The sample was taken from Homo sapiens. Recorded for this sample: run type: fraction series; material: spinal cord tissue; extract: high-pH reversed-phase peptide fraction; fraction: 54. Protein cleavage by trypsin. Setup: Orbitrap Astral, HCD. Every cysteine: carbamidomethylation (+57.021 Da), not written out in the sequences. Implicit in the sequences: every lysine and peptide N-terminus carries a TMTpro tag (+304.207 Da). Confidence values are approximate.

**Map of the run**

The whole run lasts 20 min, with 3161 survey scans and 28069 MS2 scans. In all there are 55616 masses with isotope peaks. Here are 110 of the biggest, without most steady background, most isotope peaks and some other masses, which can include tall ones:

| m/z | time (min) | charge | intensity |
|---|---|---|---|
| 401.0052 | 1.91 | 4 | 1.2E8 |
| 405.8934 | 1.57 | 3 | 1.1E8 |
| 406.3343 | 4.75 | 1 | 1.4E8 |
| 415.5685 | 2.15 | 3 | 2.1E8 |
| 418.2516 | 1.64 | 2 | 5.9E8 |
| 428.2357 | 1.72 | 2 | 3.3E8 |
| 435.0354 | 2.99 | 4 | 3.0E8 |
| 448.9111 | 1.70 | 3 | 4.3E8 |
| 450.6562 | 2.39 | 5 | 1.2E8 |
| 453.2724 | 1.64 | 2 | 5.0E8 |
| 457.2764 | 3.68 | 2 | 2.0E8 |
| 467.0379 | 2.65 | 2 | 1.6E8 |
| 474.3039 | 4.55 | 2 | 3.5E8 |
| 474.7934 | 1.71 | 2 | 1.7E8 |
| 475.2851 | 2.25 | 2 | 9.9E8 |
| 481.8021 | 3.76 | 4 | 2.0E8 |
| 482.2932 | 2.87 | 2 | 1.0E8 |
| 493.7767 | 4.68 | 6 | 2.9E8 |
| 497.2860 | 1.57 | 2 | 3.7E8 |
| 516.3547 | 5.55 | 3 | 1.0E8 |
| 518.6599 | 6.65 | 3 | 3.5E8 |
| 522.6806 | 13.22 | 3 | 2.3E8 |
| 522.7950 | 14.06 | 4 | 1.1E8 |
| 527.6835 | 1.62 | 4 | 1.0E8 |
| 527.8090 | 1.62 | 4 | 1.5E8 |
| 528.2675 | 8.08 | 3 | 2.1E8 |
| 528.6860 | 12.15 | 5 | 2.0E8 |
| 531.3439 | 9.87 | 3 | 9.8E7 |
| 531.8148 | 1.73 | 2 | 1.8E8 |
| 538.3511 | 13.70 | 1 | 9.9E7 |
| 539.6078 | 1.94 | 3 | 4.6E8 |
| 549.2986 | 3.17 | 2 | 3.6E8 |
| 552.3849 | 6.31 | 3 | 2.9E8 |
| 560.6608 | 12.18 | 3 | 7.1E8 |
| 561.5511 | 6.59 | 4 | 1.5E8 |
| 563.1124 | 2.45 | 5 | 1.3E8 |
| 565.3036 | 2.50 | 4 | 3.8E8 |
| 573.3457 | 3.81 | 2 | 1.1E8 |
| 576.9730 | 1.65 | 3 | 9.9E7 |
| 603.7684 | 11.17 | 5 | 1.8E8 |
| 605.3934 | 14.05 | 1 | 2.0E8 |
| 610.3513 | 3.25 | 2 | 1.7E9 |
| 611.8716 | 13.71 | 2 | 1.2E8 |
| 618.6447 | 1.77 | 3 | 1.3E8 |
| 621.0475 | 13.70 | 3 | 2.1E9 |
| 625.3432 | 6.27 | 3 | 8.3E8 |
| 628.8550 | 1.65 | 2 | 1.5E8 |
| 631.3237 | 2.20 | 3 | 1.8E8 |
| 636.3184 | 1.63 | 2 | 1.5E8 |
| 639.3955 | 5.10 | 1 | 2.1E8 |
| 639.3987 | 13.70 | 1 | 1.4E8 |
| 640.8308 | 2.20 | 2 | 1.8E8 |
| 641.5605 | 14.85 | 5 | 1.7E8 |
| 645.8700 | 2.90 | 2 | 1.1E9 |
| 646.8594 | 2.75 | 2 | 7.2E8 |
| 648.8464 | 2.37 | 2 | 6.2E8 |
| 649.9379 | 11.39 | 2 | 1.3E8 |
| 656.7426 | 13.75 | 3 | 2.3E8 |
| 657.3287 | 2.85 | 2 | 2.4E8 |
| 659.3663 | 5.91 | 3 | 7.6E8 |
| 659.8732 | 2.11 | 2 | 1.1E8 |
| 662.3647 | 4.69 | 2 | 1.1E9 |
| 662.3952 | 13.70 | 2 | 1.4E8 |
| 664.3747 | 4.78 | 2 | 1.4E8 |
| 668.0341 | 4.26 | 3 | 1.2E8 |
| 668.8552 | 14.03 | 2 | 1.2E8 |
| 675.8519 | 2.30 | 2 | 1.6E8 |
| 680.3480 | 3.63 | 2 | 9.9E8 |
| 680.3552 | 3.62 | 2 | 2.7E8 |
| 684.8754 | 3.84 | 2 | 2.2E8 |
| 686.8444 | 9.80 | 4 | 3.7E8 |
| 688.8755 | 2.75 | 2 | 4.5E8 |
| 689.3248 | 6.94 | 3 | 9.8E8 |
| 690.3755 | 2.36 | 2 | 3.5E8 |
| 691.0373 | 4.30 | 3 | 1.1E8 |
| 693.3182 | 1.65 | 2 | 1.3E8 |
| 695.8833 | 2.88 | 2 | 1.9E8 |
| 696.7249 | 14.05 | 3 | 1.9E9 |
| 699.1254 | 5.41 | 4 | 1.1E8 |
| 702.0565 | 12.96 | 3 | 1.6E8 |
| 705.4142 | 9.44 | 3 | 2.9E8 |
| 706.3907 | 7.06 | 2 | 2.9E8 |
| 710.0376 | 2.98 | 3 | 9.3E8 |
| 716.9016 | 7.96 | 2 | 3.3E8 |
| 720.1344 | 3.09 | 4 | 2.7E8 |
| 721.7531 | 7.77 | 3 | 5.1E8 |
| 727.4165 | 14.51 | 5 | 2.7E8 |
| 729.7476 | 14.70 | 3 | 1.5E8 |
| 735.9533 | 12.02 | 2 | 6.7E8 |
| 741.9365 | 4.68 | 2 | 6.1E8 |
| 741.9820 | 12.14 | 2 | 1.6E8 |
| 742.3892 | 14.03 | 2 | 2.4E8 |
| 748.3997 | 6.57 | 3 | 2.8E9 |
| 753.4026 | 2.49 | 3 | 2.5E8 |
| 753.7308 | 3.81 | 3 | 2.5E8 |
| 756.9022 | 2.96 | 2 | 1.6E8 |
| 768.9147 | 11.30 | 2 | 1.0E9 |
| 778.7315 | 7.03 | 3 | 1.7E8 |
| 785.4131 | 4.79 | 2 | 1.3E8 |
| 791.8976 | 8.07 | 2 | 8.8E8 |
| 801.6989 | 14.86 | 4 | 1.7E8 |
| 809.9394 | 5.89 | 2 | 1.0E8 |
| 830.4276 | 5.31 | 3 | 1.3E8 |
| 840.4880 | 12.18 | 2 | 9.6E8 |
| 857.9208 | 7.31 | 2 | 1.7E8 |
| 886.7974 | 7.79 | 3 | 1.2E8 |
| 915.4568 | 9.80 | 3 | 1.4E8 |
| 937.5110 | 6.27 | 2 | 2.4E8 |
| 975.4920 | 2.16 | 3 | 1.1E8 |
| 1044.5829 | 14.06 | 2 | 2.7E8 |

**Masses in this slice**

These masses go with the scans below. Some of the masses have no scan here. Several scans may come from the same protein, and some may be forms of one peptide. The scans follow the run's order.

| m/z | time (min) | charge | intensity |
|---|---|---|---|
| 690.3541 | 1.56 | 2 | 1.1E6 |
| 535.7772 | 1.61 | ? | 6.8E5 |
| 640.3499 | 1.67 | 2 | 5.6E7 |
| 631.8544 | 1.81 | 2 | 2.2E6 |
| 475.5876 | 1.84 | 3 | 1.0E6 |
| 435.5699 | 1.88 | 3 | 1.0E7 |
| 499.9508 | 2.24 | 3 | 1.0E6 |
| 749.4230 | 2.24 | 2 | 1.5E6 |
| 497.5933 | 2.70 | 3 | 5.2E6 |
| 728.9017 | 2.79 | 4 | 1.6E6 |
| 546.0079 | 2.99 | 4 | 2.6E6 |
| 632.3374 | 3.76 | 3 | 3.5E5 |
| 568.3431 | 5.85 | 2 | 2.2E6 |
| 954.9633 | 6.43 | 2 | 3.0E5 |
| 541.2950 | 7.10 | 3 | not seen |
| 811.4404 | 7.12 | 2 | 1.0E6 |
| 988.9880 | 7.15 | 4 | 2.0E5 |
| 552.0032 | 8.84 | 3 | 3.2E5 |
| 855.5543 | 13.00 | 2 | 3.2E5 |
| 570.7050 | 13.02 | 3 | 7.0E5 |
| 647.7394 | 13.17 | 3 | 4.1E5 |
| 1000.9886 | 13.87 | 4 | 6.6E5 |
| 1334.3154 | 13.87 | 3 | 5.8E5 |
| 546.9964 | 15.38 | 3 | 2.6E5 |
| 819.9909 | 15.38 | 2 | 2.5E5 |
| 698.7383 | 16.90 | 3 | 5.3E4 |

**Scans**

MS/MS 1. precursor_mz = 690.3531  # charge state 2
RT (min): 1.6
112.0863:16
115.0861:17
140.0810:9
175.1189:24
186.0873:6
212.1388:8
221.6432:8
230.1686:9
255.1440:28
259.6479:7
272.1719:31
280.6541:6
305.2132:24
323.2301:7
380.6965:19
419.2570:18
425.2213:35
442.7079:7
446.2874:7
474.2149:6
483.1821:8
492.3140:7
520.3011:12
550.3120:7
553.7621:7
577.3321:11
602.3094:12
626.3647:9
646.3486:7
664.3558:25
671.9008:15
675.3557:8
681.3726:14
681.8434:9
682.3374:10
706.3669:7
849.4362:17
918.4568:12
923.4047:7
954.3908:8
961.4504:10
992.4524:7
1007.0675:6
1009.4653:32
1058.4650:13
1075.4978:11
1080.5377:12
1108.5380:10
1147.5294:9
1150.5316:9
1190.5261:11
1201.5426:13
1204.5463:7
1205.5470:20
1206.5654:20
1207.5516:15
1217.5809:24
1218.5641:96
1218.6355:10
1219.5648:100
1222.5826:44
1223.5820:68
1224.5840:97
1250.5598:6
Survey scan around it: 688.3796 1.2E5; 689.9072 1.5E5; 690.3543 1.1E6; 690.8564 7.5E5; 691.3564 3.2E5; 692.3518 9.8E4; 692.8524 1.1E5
Likeliest peptide: NTGSNACVPR
Estimated probability: 99%
From: Sortilin-related receptor (SORL1, Q92673)
Peak annotations:
| m/z | ion |
|---|---|
| 112.0863 | imm. R-NH3 |
| 175.1189 | y1 |
| 255.1440 | y2-NH3 |
| 272.1719 | y2 |
| 305.2132 | intact tag |
| 419.2570 | b1 |
| 492.3140 | a2 |
| 520.3011 | b2 |
| 577.3321 | b3 |
| 602.3094 | y5 |
| 646.3486 | b4-H2O |
| 664.3558 | b4 |
| 681.8434 | p-NH3++ |
| 849.4362 | b6 |
| 961.4504 | y9 |
| 992.4524 | b7-NH3 |
| 1009.4653 | b7 |
| 1080.5377 | a8 |
| 1108.5380 | b8 |

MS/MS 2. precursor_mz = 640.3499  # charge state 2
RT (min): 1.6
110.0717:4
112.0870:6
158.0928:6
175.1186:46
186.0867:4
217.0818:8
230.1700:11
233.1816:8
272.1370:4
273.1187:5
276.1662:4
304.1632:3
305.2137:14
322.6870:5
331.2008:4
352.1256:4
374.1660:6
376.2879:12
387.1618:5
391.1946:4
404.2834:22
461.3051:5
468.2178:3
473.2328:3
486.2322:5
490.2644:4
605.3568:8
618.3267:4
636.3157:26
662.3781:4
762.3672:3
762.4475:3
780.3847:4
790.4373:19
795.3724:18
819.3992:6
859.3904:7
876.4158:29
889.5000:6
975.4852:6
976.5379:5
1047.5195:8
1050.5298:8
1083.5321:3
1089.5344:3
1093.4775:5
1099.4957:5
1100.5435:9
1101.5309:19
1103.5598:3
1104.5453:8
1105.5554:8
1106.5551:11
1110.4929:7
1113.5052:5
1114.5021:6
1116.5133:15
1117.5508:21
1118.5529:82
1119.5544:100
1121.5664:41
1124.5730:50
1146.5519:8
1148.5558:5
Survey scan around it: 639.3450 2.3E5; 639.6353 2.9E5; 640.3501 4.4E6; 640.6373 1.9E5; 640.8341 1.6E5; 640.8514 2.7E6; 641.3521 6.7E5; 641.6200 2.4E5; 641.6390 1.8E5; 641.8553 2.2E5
Likeliest peptide: VGGSGQVSER
Estimated probability: 99%
From: Amine oxidase [flavin-containing] B (MAOB, P27338) (or a close relative)
Peak annotations:
| m/z | ion |
|---|---|
| 112.0870 | imm. R-NH3 |
| 158.0928 | y1-NH3 |
| 175.1186 | y1 |
| 273.1187 | int SGQ |
| 304.1632 | y2 |
| 305.2137 | intact tag |
| 374.1660 | y3-NH3 |
| 376.2879 | a1 |
| 391.1946 | y3 |
| 404.2834 | b1 |
| 461.3051 | b2 |
| 473.2328 | y4-NH3 |
| 490.2644 | y4 |
| 605.3568 | b4 |
| 618.3267 | y5 |
| 662.3781 | b5 |
| 762.3672 | y7 |
| 762.4475 | a6 |
| 790.4373 | b6 |
| 819.3992 | y8 |
| 859.3904 | y9-NH3 |
| 876.4158 | y9 |
| 889.5000 | b7 |
| 976.5379 | b8 |

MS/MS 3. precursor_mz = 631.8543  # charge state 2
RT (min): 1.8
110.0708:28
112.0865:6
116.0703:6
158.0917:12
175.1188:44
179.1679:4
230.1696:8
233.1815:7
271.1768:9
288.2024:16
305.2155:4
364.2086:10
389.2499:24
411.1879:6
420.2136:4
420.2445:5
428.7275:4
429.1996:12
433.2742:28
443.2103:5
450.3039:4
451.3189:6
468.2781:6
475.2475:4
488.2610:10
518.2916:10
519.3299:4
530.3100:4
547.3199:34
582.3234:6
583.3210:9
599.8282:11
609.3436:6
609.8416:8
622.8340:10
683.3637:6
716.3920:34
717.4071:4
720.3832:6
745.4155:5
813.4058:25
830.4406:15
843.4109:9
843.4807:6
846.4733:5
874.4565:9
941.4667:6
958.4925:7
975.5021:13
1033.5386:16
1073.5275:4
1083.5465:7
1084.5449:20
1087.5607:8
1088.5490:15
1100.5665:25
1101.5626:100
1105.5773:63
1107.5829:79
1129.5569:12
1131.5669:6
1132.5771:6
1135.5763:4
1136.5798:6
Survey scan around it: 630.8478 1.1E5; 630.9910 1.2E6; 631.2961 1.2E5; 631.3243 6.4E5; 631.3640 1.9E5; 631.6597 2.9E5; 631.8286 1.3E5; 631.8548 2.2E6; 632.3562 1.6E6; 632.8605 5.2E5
Likeliest peptide: QNPTETLR
Estimated probability: 99%
From: Serine/threonine-protein phosphatase 4 regulatory subunit 4 (PPP4R4, Q6NUP7)
Peak annotations:
| m/z | ion |
|---|---|
| 112.0865 | imm. R-NH3 |
| 158.0917 | y1-NH3 |
| 175.1188 | y1 |
| 271.1768 | y2-NH3 |
| 288.2024 | y2 |
| 305.2155 | intact tag |
| 389.2499 | y3 |
| 429.1996 | int PTET |
| 433.2742 | b1 |
| 518.2916 | y4 |
| 547.3199 | b2 |
| 716.3920 | y6 |
| 745.4155 | b4 |
| 813.4058 | y7-NH3 |
| 830.4406 | y7 |
| 874.4565 | b5 |
| 975.5021 | b6 |

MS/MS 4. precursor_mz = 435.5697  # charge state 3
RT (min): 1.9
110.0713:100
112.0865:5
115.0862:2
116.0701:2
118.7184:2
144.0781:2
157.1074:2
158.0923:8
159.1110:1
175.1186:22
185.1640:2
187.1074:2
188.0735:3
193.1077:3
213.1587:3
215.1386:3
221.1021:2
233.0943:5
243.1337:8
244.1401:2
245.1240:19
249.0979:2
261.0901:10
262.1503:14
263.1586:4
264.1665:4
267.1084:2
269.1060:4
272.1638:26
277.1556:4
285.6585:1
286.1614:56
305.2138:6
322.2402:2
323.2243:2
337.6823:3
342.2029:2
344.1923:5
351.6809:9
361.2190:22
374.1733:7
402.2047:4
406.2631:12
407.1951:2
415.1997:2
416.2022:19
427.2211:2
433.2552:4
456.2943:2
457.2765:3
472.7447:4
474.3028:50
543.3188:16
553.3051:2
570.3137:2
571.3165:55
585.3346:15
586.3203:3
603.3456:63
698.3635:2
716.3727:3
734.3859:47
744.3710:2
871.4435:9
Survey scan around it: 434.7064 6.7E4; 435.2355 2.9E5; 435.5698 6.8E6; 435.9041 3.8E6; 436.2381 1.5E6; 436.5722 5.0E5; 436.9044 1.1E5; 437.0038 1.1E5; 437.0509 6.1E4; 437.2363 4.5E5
Likeliest peptide: EHMELVSR
Estimated probability: 99%
From: Disheveled-associated activator of morphogenesis 2 (DAAM2, Q86T65)
Peak annotations:
| m/z | ion |
|---|---|
| 110.0713 | imm. H |
| 112.0865 | imm. R-NH3 |
| 157.1074 | y1-H2O |
| 158.0923 | y1-NH3 |
| 159.1110 | int VS-CO |
| 175.1186 | y1 |
| 185.1640 | int LV-CO |
| 187.1074 | int VS |
| 213.1587 | int LV |
| 215.1386 | int EL-CO |
| 233.0943 | int ME-CO |
| 243.1337 | int EL |
| 244.1401 | y2-H2O |
| 245.1240 | y2-NH3 |
| 261.0901 | int ME |
| 262.1503 | y2 |
| 269.1060 | int HM |
| 277.1556 | b2-H2O++ |
| 286.1614 | b2++ |
| 305.2138 | intact tag |
| 342.2029 | int ELV |
| 344.1923 | y3-NH3 |
| 351.6809 | b3++ |
| 361.2190 | y3 |
| 374.1733 | int MEL |
| 406.2631 | a1 |
| 407.1951 | b4-H2O++ |
| 416.2022 | b4++ |
| 427.2211 | y7-H2O++ |
| 456.2943 | y4-H2O |
| 457.2765 | y4-NH3 |
| 472.7447 | b5++ |
| 474.3028 | y4 |
| 543.3188 | a2 |
| 553.3051 | b2-H2O |
| 571.3165 | b2 |
| 585.3346 | y5-H2O |
| 586.3203 | y5-NH3 |
| 603.3456 | y5 |
| 716.3727 | y6-H2O |
| 734.3859 | y6 |
| 871.4435 | y7 |

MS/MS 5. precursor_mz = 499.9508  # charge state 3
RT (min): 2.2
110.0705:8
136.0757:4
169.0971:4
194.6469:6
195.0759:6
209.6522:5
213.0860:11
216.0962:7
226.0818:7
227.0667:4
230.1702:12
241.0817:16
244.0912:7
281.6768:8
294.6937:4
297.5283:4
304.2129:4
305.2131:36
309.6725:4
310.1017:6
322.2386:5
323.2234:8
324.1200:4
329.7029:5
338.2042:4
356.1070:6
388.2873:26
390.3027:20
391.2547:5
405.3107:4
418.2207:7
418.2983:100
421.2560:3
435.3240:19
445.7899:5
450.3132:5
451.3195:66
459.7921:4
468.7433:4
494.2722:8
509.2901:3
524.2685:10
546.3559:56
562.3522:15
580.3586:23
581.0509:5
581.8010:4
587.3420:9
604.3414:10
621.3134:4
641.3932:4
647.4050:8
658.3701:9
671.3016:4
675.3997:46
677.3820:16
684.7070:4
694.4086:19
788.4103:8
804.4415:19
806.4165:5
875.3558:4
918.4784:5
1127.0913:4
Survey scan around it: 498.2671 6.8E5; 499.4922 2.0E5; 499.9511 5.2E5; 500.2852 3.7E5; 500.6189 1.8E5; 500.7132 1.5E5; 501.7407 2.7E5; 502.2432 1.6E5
Likeliest peptide: LQEENEK
Estimated probability: 99%
From: Leucine zipper transcription factor-like protein 1 (LZTFL1, Q9NQ48) (or a close relative)
Peak annotations:
| m/z | ion |
|---|---|
| 216.0962 | int EN-CO |
| 226.0818 | int EN-H2O |
| 244.0912 | int EN |
| 281.6768 | y2-H2O++ |
| 305.2131 | intact tag |
| 390.3027 | a1 |
| 418.2983 | b1 |
| 451.3195 | y1 |
| 494.2722 | p-NH3+++ |
| 546.3559 | b2 |
| 562.3522 | y2-H2O |
| 580.3586 | y2 |
| 647.4050 | a3 |
| 658.3701 | b3-NH3 |
| 675.3997 | b3 |
| 677.3820 | y3-NH3 |
| 694.4086 | y3 |
| 804.4415 | b4 |
| 806.4165 | y4-NH3 |
| 918.4784 | b5 |

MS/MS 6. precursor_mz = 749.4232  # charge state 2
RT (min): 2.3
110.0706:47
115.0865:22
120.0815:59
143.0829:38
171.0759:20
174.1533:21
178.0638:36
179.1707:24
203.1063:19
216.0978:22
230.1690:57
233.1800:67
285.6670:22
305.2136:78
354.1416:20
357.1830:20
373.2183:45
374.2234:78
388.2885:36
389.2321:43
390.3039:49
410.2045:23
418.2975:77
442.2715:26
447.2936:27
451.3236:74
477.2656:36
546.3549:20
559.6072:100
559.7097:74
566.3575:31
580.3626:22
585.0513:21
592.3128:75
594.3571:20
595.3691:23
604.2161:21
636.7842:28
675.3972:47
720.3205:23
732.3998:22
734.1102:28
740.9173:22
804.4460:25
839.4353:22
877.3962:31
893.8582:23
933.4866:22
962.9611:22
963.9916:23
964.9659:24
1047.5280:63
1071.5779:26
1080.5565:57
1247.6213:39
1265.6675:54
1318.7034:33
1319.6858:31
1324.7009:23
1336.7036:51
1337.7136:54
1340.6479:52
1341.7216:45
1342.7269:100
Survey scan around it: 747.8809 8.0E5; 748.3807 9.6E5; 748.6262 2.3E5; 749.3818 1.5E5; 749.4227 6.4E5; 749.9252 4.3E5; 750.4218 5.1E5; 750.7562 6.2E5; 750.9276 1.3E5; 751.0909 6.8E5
The same neutral mass as scan 5, in a different charge state and at about the same time. Recurring here: scan 5's b1, b2, b3, b4, y1 and y2.
Likeliest peptide: LQEENEK
Estimated probability: 90%
From: Leucine zipper transcription factor-like protein 1 (LZTFL1, Q9NQ48) (or a close relative)
Peak annotations:
| m/z | ion |
|---|---|
| 305.2136 | intact tag |
| 390.3039 | a1 |
| 418.2975 | b1 |
| 451.3236 | y1 |
| 546.3549 | b2 |
| 580.3626 | y2 |
| 675.3972 | b3 |
| 740.9173 | p-NH3++ |
| 804.4460 | b4 |
| 1047.5280 | b6 |
| 1080.5565 | y6 |

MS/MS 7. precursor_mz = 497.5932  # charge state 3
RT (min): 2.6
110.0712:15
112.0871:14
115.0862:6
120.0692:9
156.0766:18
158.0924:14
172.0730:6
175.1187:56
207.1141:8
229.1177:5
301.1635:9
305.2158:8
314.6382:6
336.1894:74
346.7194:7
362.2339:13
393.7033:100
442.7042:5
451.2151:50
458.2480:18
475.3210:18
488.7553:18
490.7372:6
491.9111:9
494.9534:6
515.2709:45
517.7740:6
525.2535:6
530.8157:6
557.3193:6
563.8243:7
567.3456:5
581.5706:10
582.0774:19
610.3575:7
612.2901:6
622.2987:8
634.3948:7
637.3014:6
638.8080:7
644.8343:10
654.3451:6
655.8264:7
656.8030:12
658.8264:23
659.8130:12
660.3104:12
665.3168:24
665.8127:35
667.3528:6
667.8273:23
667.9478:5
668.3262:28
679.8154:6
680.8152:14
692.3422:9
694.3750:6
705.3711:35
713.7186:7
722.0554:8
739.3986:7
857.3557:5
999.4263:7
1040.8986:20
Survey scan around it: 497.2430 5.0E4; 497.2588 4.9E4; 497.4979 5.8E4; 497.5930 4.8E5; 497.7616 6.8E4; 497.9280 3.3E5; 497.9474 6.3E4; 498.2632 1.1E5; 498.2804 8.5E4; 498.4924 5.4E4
Likeliest peptide: GLDDDRGPWR
Estimated probability: 99%
From: Eukaryotic translation initiation factor 3 subunit A (EIF3A, Q14152)
Peak annotations:
| m/z | ion |
|---|---|
| 112.0871 | imm. R-NH3 |
| 158.0924 | y1-NH3 |
| 175.1187 | y1 |
| 229.1177 | int LD |
| 305.2158 | intact tag |
| 336.1894 | y5++ |
| 362.2339 | b1 |
| 393.7033 | y6++ |
| 442.7042 | y7-NH3++ |
| 451.2151 | y7++ |
| 458.2480 | y3 |
| 475.3210 | b2 |
| 488.7553 | b6++ |
| 491.9111 | p-NH3+++ |
| 515.2709 | y4 |
| 654.3451 | y5-NH3 |
| 658.8264 | b9++ |
| 705.3711 | b4 |
| 999.4263 | y8-NH3 |

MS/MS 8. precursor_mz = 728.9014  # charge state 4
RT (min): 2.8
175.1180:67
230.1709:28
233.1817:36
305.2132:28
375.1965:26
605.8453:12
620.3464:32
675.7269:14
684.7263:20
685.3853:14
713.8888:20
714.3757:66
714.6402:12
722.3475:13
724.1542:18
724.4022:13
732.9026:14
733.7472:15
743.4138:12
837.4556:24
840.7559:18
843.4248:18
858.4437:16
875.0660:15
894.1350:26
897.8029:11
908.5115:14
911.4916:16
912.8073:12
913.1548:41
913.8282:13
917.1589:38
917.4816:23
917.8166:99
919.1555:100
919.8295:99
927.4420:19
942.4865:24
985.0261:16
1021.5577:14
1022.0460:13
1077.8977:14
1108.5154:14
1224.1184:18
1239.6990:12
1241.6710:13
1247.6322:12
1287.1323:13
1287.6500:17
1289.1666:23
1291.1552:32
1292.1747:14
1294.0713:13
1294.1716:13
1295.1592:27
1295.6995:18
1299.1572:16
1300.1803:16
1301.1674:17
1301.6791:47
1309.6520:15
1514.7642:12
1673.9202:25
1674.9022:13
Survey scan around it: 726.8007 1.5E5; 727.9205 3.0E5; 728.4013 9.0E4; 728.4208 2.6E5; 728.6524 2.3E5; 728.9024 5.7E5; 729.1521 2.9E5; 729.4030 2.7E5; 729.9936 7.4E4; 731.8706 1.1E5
Likeliest peptide: KGGEEEPEATKEPLEAER selected as M+1
Estimated probability: 70%
From: Paralemmin-3 (PALM3, A6NDB9), if the peptide is right
Peak annotations:
| m/z | ion |
|---|---|
| 175.1180 | y1 |
| 305.2132 | intact tag |
| 375.1965 | y3 |
| 714.3757 | y6 |
| 724.1542 | p-H2O++++ |
| 724.4022 | y10++ |
| 732.9026 | b8++ |
| 837.4556 | y12++ |
| 843.4248 | y7 |
| 913.1548 | b17+++ |
| 1295.6995 | b16-H2O++ |
| 1673.9202 | y12 |

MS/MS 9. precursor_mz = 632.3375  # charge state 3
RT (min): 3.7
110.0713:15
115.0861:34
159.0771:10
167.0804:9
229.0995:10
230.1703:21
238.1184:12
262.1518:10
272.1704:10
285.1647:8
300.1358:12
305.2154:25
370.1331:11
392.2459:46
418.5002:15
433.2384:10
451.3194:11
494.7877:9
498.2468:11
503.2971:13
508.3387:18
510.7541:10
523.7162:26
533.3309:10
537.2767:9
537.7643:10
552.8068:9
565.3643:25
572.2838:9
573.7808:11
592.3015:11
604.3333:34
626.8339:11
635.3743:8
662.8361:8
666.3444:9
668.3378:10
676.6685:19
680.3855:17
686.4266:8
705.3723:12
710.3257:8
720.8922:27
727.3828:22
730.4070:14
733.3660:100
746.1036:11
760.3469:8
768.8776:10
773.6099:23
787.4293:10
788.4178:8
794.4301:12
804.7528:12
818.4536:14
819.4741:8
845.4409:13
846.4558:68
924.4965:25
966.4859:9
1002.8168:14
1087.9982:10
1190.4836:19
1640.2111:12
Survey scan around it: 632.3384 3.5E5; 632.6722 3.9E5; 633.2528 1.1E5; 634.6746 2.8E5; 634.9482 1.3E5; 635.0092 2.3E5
Likeliest peptide: SPDELPSAGGDGGK
Estimated probability: 99%
From: Protein diaphanous homolog 1 (DIAPH1, O60610)
Peak annotations:
| m/z | ion |
|---|---|
| 305.2154 | intact tag |
| 392.2459 | b1 |
| 433.2384 | y7++ |
| 451.3194 | y1 |
| 508.3387 | y2 |
| 565.3643 | y3 |
| 604.3333 | b3 |
| 680.3855 | y4 |
| 705.3723 | a4 |
| 733.3660 | b4 |
| 794.4301 | y6 |
| 818.4536 | a5 |
| 846.4558 | b5 |

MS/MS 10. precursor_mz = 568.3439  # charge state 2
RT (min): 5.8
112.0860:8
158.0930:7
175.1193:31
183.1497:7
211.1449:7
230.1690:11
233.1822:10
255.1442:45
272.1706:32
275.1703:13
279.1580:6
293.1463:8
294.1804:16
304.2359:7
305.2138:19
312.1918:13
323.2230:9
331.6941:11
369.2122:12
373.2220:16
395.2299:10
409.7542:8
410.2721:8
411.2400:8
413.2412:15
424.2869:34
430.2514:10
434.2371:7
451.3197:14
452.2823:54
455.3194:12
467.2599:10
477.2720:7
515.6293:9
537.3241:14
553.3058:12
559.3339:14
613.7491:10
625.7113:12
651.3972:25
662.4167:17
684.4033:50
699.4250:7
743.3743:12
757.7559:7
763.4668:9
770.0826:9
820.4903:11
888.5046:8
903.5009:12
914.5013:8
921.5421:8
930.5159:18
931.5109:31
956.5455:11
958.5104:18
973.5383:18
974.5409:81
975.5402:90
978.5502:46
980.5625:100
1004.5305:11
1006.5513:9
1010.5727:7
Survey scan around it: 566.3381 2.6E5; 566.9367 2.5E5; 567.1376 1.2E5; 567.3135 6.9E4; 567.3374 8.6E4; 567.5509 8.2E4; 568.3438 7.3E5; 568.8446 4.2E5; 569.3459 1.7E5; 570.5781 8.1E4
Likeliest peptide: FPITTPR
Estimated probability: 99%
From: Hyaluronan and proteoglycan link protein 2 (HAPLN2, Q9GZV7)
Peak annotations:
| m/z | ion |
|---|---|
| 112.0860 | imm. R-NH3 |
| 158.0930 | y1-NH3 |
| 175.1193 | y1 |
| 255.1442 | y2-NH3 |
| 272.1706 | y2 |
| 294.1804 | y5++ |
| 305.2138 | intact tag |
| 312.1918 | int PIT |
| 373.2220 | y3 |
| 413.2412 | int PITT |
| 424.2869 | a1 |
| 452.2823 | b1 |
| 559.3339 | p-H2O++ |
| 662.4167 | b3 |
| 684.4033 | y6 |
| 763.4668 | b4 |

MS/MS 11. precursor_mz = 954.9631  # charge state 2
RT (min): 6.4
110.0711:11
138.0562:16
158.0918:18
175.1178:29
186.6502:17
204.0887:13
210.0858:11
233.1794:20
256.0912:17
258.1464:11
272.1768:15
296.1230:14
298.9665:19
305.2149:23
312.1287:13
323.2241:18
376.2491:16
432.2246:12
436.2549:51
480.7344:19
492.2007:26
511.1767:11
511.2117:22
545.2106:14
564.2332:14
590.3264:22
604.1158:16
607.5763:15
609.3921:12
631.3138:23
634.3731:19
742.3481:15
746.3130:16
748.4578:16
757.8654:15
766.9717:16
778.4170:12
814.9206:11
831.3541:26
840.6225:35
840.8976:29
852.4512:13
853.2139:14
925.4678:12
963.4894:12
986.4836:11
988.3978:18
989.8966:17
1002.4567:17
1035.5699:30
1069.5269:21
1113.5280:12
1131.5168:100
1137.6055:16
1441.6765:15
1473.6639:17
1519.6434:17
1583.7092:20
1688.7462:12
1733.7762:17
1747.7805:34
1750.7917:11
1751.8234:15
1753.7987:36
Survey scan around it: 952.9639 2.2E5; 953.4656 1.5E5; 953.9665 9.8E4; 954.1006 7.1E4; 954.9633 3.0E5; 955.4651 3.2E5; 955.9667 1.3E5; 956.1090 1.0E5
Likeliest peptide: MNIN(deam)GQWEGEVNGR
Estimated probability: 50%
From: Crk-like protein (CRKL, P46109), if the peptide is right
Peak annotations:
| m/z | ion |
|---|---|
| 158.0918 | y1-NH3 |
| 175.1178 | y1 |
| 305.2149 | intact tag |
| 436.2549 | b1 |
| 631.3138 | y6 |
| 742.3481 | y7-H2O |
| 778.4170 | b4 |
| 963.4894 | b6 |
| 1131.5168 | y10 |
| 1473.6639 | y13 |

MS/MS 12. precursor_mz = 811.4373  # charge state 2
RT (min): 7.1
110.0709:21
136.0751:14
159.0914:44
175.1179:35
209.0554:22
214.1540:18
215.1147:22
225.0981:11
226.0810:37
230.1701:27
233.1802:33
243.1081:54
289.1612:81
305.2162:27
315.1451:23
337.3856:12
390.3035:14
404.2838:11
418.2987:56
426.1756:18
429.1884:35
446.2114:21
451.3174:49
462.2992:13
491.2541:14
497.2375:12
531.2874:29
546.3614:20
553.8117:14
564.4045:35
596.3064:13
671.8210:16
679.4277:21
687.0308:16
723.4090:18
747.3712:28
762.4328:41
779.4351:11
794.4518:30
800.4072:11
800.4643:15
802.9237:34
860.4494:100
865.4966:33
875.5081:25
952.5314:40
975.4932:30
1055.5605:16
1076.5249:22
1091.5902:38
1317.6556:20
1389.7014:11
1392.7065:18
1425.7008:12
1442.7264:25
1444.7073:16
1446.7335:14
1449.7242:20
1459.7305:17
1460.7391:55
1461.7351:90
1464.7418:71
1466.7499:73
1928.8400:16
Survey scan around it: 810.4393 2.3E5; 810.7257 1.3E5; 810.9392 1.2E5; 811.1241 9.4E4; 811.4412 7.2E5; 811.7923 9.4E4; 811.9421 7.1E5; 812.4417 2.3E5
Likeliest peptide: LQTDISELENR
Estimated probability: 99%
From: Leucine zipper transcription factor-like protein 1 (LZTFL1, Q9NQ48)
Peak annotations:
| m/z | ion |
|---|---|
| 175.1179 | y1 |
| 289.1612 | y2 |
| 305.2162 | intact tag |
| 390.3035 | a1 |
| 418.2987 | b1 |
| 531.2874 | y4 |
| 546.3614 | b2 |
| 747.3712 | y6 |
| 762.4328 | b4 |
| 802.9237 | p-NH3++ |
| 860.4494 | y7 |
| 875.5081 | b5 |
| 975.4932 | y8 |
| 1076.5249 | y9 |
| 1091.5902 | b7 |

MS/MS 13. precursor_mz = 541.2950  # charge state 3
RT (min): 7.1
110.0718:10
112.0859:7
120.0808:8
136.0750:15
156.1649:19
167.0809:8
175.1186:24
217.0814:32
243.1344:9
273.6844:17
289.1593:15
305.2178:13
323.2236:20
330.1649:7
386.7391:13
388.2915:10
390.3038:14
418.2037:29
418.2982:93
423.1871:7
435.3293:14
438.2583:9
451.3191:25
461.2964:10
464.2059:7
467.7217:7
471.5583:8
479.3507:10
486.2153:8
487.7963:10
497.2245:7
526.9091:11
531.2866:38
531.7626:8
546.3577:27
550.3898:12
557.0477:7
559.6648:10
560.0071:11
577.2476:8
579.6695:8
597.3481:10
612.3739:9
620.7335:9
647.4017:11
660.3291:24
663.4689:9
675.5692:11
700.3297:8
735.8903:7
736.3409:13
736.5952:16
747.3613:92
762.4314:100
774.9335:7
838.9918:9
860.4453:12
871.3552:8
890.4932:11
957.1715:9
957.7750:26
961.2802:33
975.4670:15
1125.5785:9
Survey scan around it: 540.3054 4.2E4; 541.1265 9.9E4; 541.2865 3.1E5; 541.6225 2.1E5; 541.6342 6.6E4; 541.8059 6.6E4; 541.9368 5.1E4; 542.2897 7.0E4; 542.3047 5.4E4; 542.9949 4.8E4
Same neutral mass as scan 12, in a different charge state and at about the same time. Shared peaks include scan 12's b1, b2, b4, y1, y2, y4, y6 and y7.
Likeliest peptide: LQTDISELENR
Estimated probability: 99%
From: Leucine zipper transcription factor-like protein 1 (LZTFL1, Q9NQ48)
Peak annotations:
| m/z | ion |
|---|---|
| 112.0859 | imm. R-NH3 |
| 175.1186 | y1 |
| 217.0814 | int TD |
| 243.1344 | int EL |
| 289.1593 | y2 |
| 330.1649 | int TDI |
| 390.3038 | a1 |
| 418.2037 | y3 |
| 418.2982 | b1 |
| 486.2153 | int ELEN |
| 531.2866 | y4 |
| 546.3577 | b2 |
| 647.4017 | b3 |
| 660.3291 | y5 |
| 747.3613 | y6 |
| 762.4314 | b4 |
| 860.4453 | y7 |
| 975.4670 | y8 |

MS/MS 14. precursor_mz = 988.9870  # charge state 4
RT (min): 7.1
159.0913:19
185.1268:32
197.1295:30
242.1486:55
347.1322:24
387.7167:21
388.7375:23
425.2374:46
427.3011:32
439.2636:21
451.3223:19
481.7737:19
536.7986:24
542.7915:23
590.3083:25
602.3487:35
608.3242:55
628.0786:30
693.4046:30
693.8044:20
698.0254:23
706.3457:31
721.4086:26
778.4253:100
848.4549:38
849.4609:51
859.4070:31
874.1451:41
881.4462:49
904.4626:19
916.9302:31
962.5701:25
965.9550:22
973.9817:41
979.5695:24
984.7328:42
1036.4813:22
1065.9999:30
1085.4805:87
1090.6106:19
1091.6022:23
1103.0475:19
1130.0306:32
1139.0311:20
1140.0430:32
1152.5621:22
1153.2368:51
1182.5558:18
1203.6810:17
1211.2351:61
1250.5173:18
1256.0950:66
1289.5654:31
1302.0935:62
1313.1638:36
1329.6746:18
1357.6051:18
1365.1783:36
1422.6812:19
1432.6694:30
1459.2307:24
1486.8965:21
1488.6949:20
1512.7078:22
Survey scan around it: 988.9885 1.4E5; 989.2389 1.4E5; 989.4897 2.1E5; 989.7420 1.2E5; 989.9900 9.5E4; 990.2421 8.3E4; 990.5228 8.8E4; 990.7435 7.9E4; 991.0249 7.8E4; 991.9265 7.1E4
Likeliest peptide: SESIGALQIEQSEESDQGKYECVATNSAGTR
Estimated probability: 90%
From: Isoform 4 of Receptor-type tyrosine-protein phosphatase delta (PTPRD, P23468-4)
Peak annotations:
| m/z | ion |
|---|---|
| 242.1486 | int IGA |
| 590.3083 | b3-H2O |
| 608.3242 | b3 |
| 693.4046 | a4 |
| 706.3457 | y7 |
| 721.4086 | b4 |
| 778.4253 | b5 |
| 849.4609 | b6 |
| 984.7328 | p-NH3++++ |
| 1036.4813 | y10 |
| 1065.9999 | y17-NH3++ |
| 1090.6106 | b8 |
| 1130.0306 | y18-H2O++ |
| 1139.0311 | y18++ |
| 1203.6810 | b9 |
| 1302.0935 | y21-H2O++ |
| 1313.1638 | b19++ |
| 1459.2307 | b21++ |

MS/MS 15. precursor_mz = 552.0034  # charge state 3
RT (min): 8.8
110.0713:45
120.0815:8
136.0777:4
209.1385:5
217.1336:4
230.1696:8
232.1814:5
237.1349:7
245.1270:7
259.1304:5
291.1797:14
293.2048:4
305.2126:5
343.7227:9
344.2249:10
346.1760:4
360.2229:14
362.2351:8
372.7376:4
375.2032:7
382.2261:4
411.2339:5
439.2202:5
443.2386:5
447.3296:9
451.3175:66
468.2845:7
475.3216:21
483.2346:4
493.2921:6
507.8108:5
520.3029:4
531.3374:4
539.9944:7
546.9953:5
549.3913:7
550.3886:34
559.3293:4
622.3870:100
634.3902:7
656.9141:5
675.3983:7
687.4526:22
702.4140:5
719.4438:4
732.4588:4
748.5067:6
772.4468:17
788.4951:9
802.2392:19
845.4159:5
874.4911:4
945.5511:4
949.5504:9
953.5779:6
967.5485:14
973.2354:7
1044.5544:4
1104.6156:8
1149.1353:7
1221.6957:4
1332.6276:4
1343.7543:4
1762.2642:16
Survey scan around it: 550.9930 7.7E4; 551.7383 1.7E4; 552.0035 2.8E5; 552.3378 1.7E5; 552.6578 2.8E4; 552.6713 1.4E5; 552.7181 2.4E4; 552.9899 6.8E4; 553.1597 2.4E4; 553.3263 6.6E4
Likeliest peptide: GLFPFTHVK
Estimated probability: 99%
From: Crk-like protein (CRKL, P46109)
Peak annotations:
| m/z | ion |
|---|---|
| 110.0713 | imm. H |
| 120.0815 | imm. F |
| 209.1385 | int HV-CO |
| 217.1336 | int FP-CO |
| 237.1349 | int HV |
| 245.1270 | int FP |
| 305.2126 | intact tag |
| 344.2249 | y3++ |
| 346.1760 | int PFT |
| 362.2351 | b1 |
| 447.3296 | a2 |
| 451.3175 | y1 |
| 468.2845 | y5++ |
| 475.3216 | b2 |
| 483.2346 | int PFTH |
| 507.8108 | y6-H2O++ |
| 550.3886 | y2 |
| 622.3870 | b3 |
| 687.4526 | y3 |
| 719.4438 | b4 |
| 788.4951 | y4 |
| 949.5504 | b6-H2O |
| 967.5485 | b6 |
| 1104.6156 | b7 |

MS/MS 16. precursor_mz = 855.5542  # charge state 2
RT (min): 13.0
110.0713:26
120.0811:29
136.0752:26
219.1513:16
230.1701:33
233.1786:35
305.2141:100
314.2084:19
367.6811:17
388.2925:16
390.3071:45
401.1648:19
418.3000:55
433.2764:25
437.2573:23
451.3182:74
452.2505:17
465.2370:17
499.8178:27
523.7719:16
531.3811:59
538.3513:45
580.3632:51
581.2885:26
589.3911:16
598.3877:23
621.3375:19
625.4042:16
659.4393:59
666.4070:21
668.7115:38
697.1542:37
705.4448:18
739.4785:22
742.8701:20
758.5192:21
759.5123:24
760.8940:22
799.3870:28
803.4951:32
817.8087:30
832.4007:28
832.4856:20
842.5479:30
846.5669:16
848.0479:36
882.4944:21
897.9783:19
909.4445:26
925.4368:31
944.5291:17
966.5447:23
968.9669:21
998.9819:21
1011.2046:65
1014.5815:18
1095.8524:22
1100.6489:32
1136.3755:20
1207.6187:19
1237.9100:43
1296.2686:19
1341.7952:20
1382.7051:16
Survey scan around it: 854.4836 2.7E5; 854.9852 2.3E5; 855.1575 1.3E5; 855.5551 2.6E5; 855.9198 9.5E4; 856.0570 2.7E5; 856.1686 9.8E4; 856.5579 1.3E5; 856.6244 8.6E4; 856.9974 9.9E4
Likeliest peptide: LLQVTISLSK
Estimated probability: 99%
From: Neural cell adhesion molecule 2 (NCAM2, O15394)
Peak annotations:
| m/z | ion |
|---|---|
| 305.2141 | intact tag |
| 390.3071 | a1 |
| 418.3000 | b1 |
| 451.3182 | y1 |
| 531.3811 | b2 |
| 538.3513 | y2 |
| 659.4393 | b3 |

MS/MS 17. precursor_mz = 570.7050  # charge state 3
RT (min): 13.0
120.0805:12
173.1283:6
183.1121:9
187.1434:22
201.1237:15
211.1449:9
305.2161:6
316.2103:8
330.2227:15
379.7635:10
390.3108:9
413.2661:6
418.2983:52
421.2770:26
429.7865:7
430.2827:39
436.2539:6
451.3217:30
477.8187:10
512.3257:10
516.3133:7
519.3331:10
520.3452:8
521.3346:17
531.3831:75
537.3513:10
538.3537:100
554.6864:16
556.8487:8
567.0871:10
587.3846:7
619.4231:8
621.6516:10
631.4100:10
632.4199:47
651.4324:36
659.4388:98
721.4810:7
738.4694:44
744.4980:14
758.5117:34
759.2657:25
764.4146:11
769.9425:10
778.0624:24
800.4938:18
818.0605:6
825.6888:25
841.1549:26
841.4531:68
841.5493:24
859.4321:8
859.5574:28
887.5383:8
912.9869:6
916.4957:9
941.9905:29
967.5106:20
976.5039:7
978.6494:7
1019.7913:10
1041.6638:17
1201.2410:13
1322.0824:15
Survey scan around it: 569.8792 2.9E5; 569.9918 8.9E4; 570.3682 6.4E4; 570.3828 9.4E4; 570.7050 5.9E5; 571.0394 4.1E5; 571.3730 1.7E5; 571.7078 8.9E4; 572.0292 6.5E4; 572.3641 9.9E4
Same neutral mass as scan 16, in a different charge state and at about the same time. The peaks in common include scan 16's b1, b2, b3, y1 and y2.
Likeliest peptide: LLQVTISLSK
Estimated probability: 99%
From: Neural cell adhesion molecule 2 (NCAM2, O15394)
Peak annotations:
| m/z | ion |
|---|---|
| 173.1283 | int VT-CO |
| 183.1121 | int VT-H2O |
| 201.1237 | int VT |
| 305.2161 | intact tag |
| 418.2983 | b1 |
| 451.3217 | y1 |
| 520.3452 | y2-H2O |
| 531.3831 | b2 |
| 538.3537 | y2 |
| 651.4324 | y3 |
| 659.4388 | b3 |
| 738.4694 | y4 |
| 758.5117 | b4 |
| 841.5493 | b5-H2O |
| 859.5574 | b5 |
| 1041.6638 | b7-H2O |

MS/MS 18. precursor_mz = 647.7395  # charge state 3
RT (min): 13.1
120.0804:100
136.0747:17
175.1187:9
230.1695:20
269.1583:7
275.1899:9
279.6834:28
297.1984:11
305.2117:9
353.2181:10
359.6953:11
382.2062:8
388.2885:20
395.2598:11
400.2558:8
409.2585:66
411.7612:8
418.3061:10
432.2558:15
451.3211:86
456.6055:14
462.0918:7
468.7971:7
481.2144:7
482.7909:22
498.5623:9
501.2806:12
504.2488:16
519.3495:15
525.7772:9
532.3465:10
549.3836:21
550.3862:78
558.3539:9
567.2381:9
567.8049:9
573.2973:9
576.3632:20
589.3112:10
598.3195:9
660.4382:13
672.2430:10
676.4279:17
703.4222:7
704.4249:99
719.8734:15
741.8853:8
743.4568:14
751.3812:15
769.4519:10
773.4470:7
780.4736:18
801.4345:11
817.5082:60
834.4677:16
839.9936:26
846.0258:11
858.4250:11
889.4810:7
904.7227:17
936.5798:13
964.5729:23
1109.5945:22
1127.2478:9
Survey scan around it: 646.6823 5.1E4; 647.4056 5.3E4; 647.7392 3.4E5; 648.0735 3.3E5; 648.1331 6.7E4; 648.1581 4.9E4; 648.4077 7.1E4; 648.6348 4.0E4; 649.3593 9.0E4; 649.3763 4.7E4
Likeliest peptide: LTGQLFLGGSIVK
Estimated probability: 99%
From: Methanethiol oxidase (SELENBP1, Q13228)
Peak annotations:
| m/z | ion |
|---|---|
| 120.0804 | imm. F |
| 305.2117 | intact tag |
| 395.2598 | y5-H2O++ |
| 418.3061 | b1 |
| 451.3211 | y1 |
| 519.3495 | b2 |
| 550.3862 | y2 |
| 558.3539 | b3-H2O |
| 576.3632 | b3 |
| 676.4279 | a4 |
| 703.4222 | y11-NH3++ |
| 704.4249 | b4 |
| 817.5082 | b5 |
| 936.5798 | a6 |
| 964.5729 | b6 |

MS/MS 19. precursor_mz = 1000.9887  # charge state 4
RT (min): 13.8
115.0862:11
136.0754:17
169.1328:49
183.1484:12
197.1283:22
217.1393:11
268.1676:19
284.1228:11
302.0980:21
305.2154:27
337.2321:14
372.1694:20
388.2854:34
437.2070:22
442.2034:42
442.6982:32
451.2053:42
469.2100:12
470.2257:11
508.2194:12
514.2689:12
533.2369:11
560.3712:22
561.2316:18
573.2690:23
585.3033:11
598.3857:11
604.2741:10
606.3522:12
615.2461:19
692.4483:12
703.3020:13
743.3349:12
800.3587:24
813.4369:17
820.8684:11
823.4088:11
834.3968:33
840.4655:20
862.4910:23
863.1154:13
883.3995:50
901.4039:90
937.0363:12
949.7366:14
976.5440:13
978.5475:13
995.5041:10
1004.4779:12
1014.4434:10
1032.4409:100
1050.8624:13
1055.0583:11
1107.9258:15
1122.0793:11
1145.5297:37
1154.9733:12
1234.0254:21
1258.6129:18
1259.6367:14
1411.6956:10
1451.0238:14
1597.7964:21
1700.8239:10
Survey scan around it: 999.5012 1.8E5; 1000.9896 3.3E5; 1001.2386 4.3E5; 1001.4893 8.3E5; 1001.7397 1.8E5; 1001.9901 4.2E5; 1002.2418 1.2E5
Likeliest peptide: DYCGTMIIDGEEAPVAYTLDDTKPEGNYAAI
Estimated probability: 90%
From: Amine oxidase [flavin-containing] B (MAOB, P27338)
Peak annotations:
| m/z | ion |
|---|---|
| 136.0754 | imm. Y |
| 268.1676 | int APV |
| 284.1228 | int PEG |
| 302.0980 | int DGE |
| 305.2154 | intact tag |
| 561.2316 | int PEGNY |
| 743.3349 | b3 |
| 800.3587 | b4 |
| 834.3968 | y8 |
| 883.3995 | b5-H2O |
| 901.4039 | b5 |
| 1014.4434 | b6-H2O |
| 1032.4409 | b6 |
| 1145.5297 | b7 |
| 1258.6129 | b8 |
| 1597.7964 | y12 |
| 1700.8239 | y29-H2O++ |

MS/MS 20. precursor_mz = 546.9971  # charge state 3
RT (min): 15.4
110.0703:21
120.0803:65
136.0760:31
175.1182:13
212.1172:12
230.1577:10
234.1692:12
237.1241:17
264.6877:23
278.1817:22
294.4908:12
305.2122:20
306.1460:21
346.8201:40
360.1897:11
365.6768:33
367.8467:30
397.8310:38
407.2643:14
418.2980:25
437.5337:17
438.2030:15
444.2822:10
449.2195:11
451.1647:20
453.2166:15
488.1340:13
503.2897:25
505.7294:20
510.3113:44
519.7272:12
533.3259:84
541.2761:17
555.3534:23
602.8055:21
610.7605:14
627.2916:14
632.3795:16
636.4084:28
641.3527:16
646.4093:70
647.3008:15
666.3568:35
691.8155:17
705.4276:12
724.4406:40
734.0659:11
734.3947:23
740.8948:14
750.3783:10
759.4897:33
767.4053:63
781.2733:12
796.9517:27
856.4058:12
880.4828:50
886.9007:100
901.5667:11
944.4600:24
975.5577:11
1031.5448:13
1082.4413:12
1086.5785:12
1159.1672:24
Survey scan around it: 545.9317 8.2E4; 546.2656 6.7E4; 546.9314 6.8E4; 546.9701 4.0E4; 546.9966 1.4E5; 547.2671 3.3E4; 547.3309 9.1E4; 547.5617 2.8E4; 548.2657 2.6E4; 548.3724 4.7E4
Likeliest peptide: LDLLITYLNTR
Estimated probability: 99%
From: Caspase-8 (CASP8, Q14790)
Peak annotations:
| m/z | ion |
|---|---|
| 136.0760 | imm. Y |
| 175.1182 | y1 |
| 305.2122 | intact tag |
| 418.2980 | b1 |
| 503.2897 | y4 |
| 533.3259 | b2 |
| 646.4093 | b3 |
| 666.3568 | y5 |
| 750.3783 | y6-NH3 |
| 759.4897 | b4 |
| 767.4053 | y6 |
| 880.4828 | y7 |
| 975.5577 | y8-H2O |

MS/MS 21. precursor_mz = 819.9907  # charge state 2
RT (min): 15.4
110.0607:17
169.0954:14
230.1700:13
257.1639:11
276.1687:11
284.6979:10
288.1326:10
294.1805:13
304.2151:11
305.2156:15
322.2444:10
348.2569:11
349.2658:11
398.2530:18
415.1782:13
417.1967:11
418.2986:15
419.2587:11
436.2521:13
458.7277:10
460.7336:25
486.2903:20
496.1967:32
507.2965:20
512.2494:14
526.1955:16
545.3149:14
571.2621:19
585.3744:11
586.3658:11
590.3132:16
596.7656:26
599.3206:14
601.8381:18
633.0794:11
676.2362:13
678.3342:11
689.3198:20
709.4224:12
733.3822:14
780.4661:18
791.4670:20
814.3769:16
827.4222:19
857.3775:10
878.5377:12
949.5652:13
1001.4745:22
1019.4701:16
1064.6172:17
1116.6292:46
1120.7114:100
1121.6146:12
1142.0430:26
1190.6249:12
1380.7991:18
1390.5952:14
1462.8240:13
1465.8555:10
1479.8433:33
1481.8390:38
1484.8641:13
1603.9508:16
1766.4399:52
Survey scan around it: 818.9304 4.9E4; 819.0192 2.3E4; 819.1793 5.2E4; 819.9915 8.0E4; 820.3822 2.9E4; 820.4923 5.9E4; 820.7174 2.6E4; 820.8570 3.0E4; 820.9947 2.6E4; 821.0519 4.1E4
Likeliest peptide: LDLLITYLNTR
Estimated probability: 60%
From: Caspase-8 (CASP8, Q14790), if the peptide is right
Peak annotations:
| m/z | ion |
|---|---|
| 276.1687 | y2 |
| 305.2156 | intact tag |
| 418.2986 | b1 |
| 545.3149 | y9-NH3++ |

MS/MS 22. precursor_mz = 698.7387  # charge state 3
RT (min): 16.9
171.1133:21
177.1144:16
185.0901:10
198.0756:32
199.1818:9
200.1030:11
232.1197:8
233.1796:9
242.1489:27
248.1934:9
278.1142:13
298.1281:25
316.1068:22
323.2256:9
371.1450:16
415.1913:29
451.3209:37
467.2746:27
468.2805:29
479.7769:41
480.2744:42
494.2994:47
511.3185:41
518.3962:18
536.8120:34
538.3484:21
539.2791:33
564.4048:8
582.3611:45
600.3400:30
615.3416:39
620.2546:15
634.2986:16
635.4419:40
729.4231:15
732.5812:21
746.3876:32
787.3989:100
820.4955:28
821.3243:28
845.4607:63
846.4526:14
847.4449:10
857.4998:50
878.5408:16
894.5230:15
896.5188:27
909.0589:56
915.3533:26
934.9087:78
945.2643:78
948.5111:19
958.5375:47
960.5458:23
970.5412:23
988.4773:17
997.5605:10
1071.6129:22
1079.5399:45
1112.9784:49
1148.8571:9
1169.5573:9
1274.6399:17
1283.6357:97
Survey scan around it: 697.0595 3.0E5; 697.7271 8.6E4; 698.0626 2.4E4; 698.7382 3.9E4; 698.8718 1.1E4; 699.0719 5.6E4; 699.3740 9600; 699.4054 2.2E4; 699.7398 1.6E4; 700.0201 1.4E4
Likeliest peptide: YFMVLIQEMALK
Estimated probability: 99%
From: Intermembrane lipid transfer protein VPS13C (VPS13C, Q709C8)
Peak annotations:
| m/z | ion |
|---|---|
| 451.3209 | y1 |
| 468.2805 | b1 |
| 564.4048 | y2 |
| 615.3416 | b2 |
| 635.4419 | y3 |
| 746.3876 | b3 |
| 845.4607 | b4 |
| 958.5375 | b5 |
| 1071.6129 | b6 |

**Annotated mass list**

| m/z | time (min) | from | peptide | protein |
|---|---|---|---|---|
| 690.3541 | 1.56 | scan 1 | NTGSNACVPR | SORL1 |
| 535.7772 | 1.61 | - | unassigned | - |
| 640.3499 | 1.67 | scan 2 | VGGSGQVSER | MAOB (or a close relative) |
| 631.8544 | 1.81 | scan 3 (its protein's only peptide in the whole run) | QNPTETLR | PPP4R4 (rests on one peptide) |
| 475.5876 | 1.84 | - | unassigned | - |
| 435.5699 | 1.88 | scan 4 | EHMELVSR | DAAM2 |
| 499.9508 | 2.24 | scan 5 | LQEENEK | LZTFL1 (or a close relative) |
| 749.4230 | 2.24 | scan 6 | LQEENEK | LZTFL1 (or a close relative) |
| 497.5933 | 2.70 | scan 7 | GLDDDRGPWR | EIF3A |
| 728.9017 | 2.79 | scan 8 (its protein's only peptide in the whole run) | KGGEEEPEATKEPLEAER selected as M+1 (uncertain) | PALM3, if the peptide is right (rests on one peptide) |
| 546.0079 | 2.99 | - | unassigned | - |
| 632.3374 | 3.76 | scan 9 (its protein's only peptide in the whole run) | SPDELPSAGGDGGK | DIAPH1 (rests on one peptide) |
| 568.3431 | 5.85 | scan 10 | FPITTPR | HAPLN2 |
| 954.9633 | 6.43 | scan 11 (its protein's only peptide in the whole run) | MNIN(deam)GQWEGEVNGR (uncertain) | CRKL, if the peptide is right (rests on one peptide) |
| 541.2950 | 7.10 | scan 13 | LQTDISELENR | LZTFL1 |
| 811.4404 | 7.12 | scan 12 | LQTDISELENR | LZTFL1 |
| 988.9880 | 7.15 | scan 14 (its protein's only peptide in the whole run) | SESIGALQIEQSEESDQGKYECVATNSAGTR | PTPRD (rests on one peptide) |
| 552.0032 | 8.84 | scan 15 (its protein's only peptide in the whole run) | GLFPFTHVK | CRKL (rests on one peptide) |
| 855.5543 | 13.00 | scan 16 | LLQVTISLSK | NCAM2 |
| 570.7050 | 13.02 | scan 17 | LLQVTISLSK | NCAM2 |
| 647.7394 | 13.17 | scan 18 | LTGQLFLGGSIVK | SELENBP1 |
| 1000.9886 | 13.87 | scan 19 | DYCGTMIIDGEEAPVAYTLDDTKPEGNYAAI | MAOB |
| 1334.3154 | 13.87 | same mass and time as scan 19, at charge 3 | DYCGTMIIDGEEAPVAYTLDDTKPEGNYAAI | MAOB |
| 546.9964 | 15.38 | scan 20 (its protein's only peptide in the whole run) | LDLLITYLNTR | CASP8 (rests on one peptide) |
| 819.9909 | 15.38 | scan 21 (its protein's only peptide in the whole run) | LDLLITYLNTR (uncertain) | CASP8, if the peptide is right (rests on one peptide) |
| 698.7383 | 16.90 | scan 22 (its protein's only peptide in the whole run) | YFMVLIQEMALK | VPS13C (rests on one peptide) |

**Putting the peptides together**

- Scans 2 and 19: 2 peptides of Amine oxidase [flavin-containing] B (MAOB, P27338). These scans cover residues 211-220 and 310-340 of its 520 residues. 1 of the peptides could also come from a close relative.
- Scans 5, 6, 12 and 13: 2 peptides of Leucine zipper transcription factor-like protein 1 (LZTFL1, Q9NQ48). These scans cover residues 98-108 and 157-163 of its 299 residues. 1 of the peptides could also come from a close relative.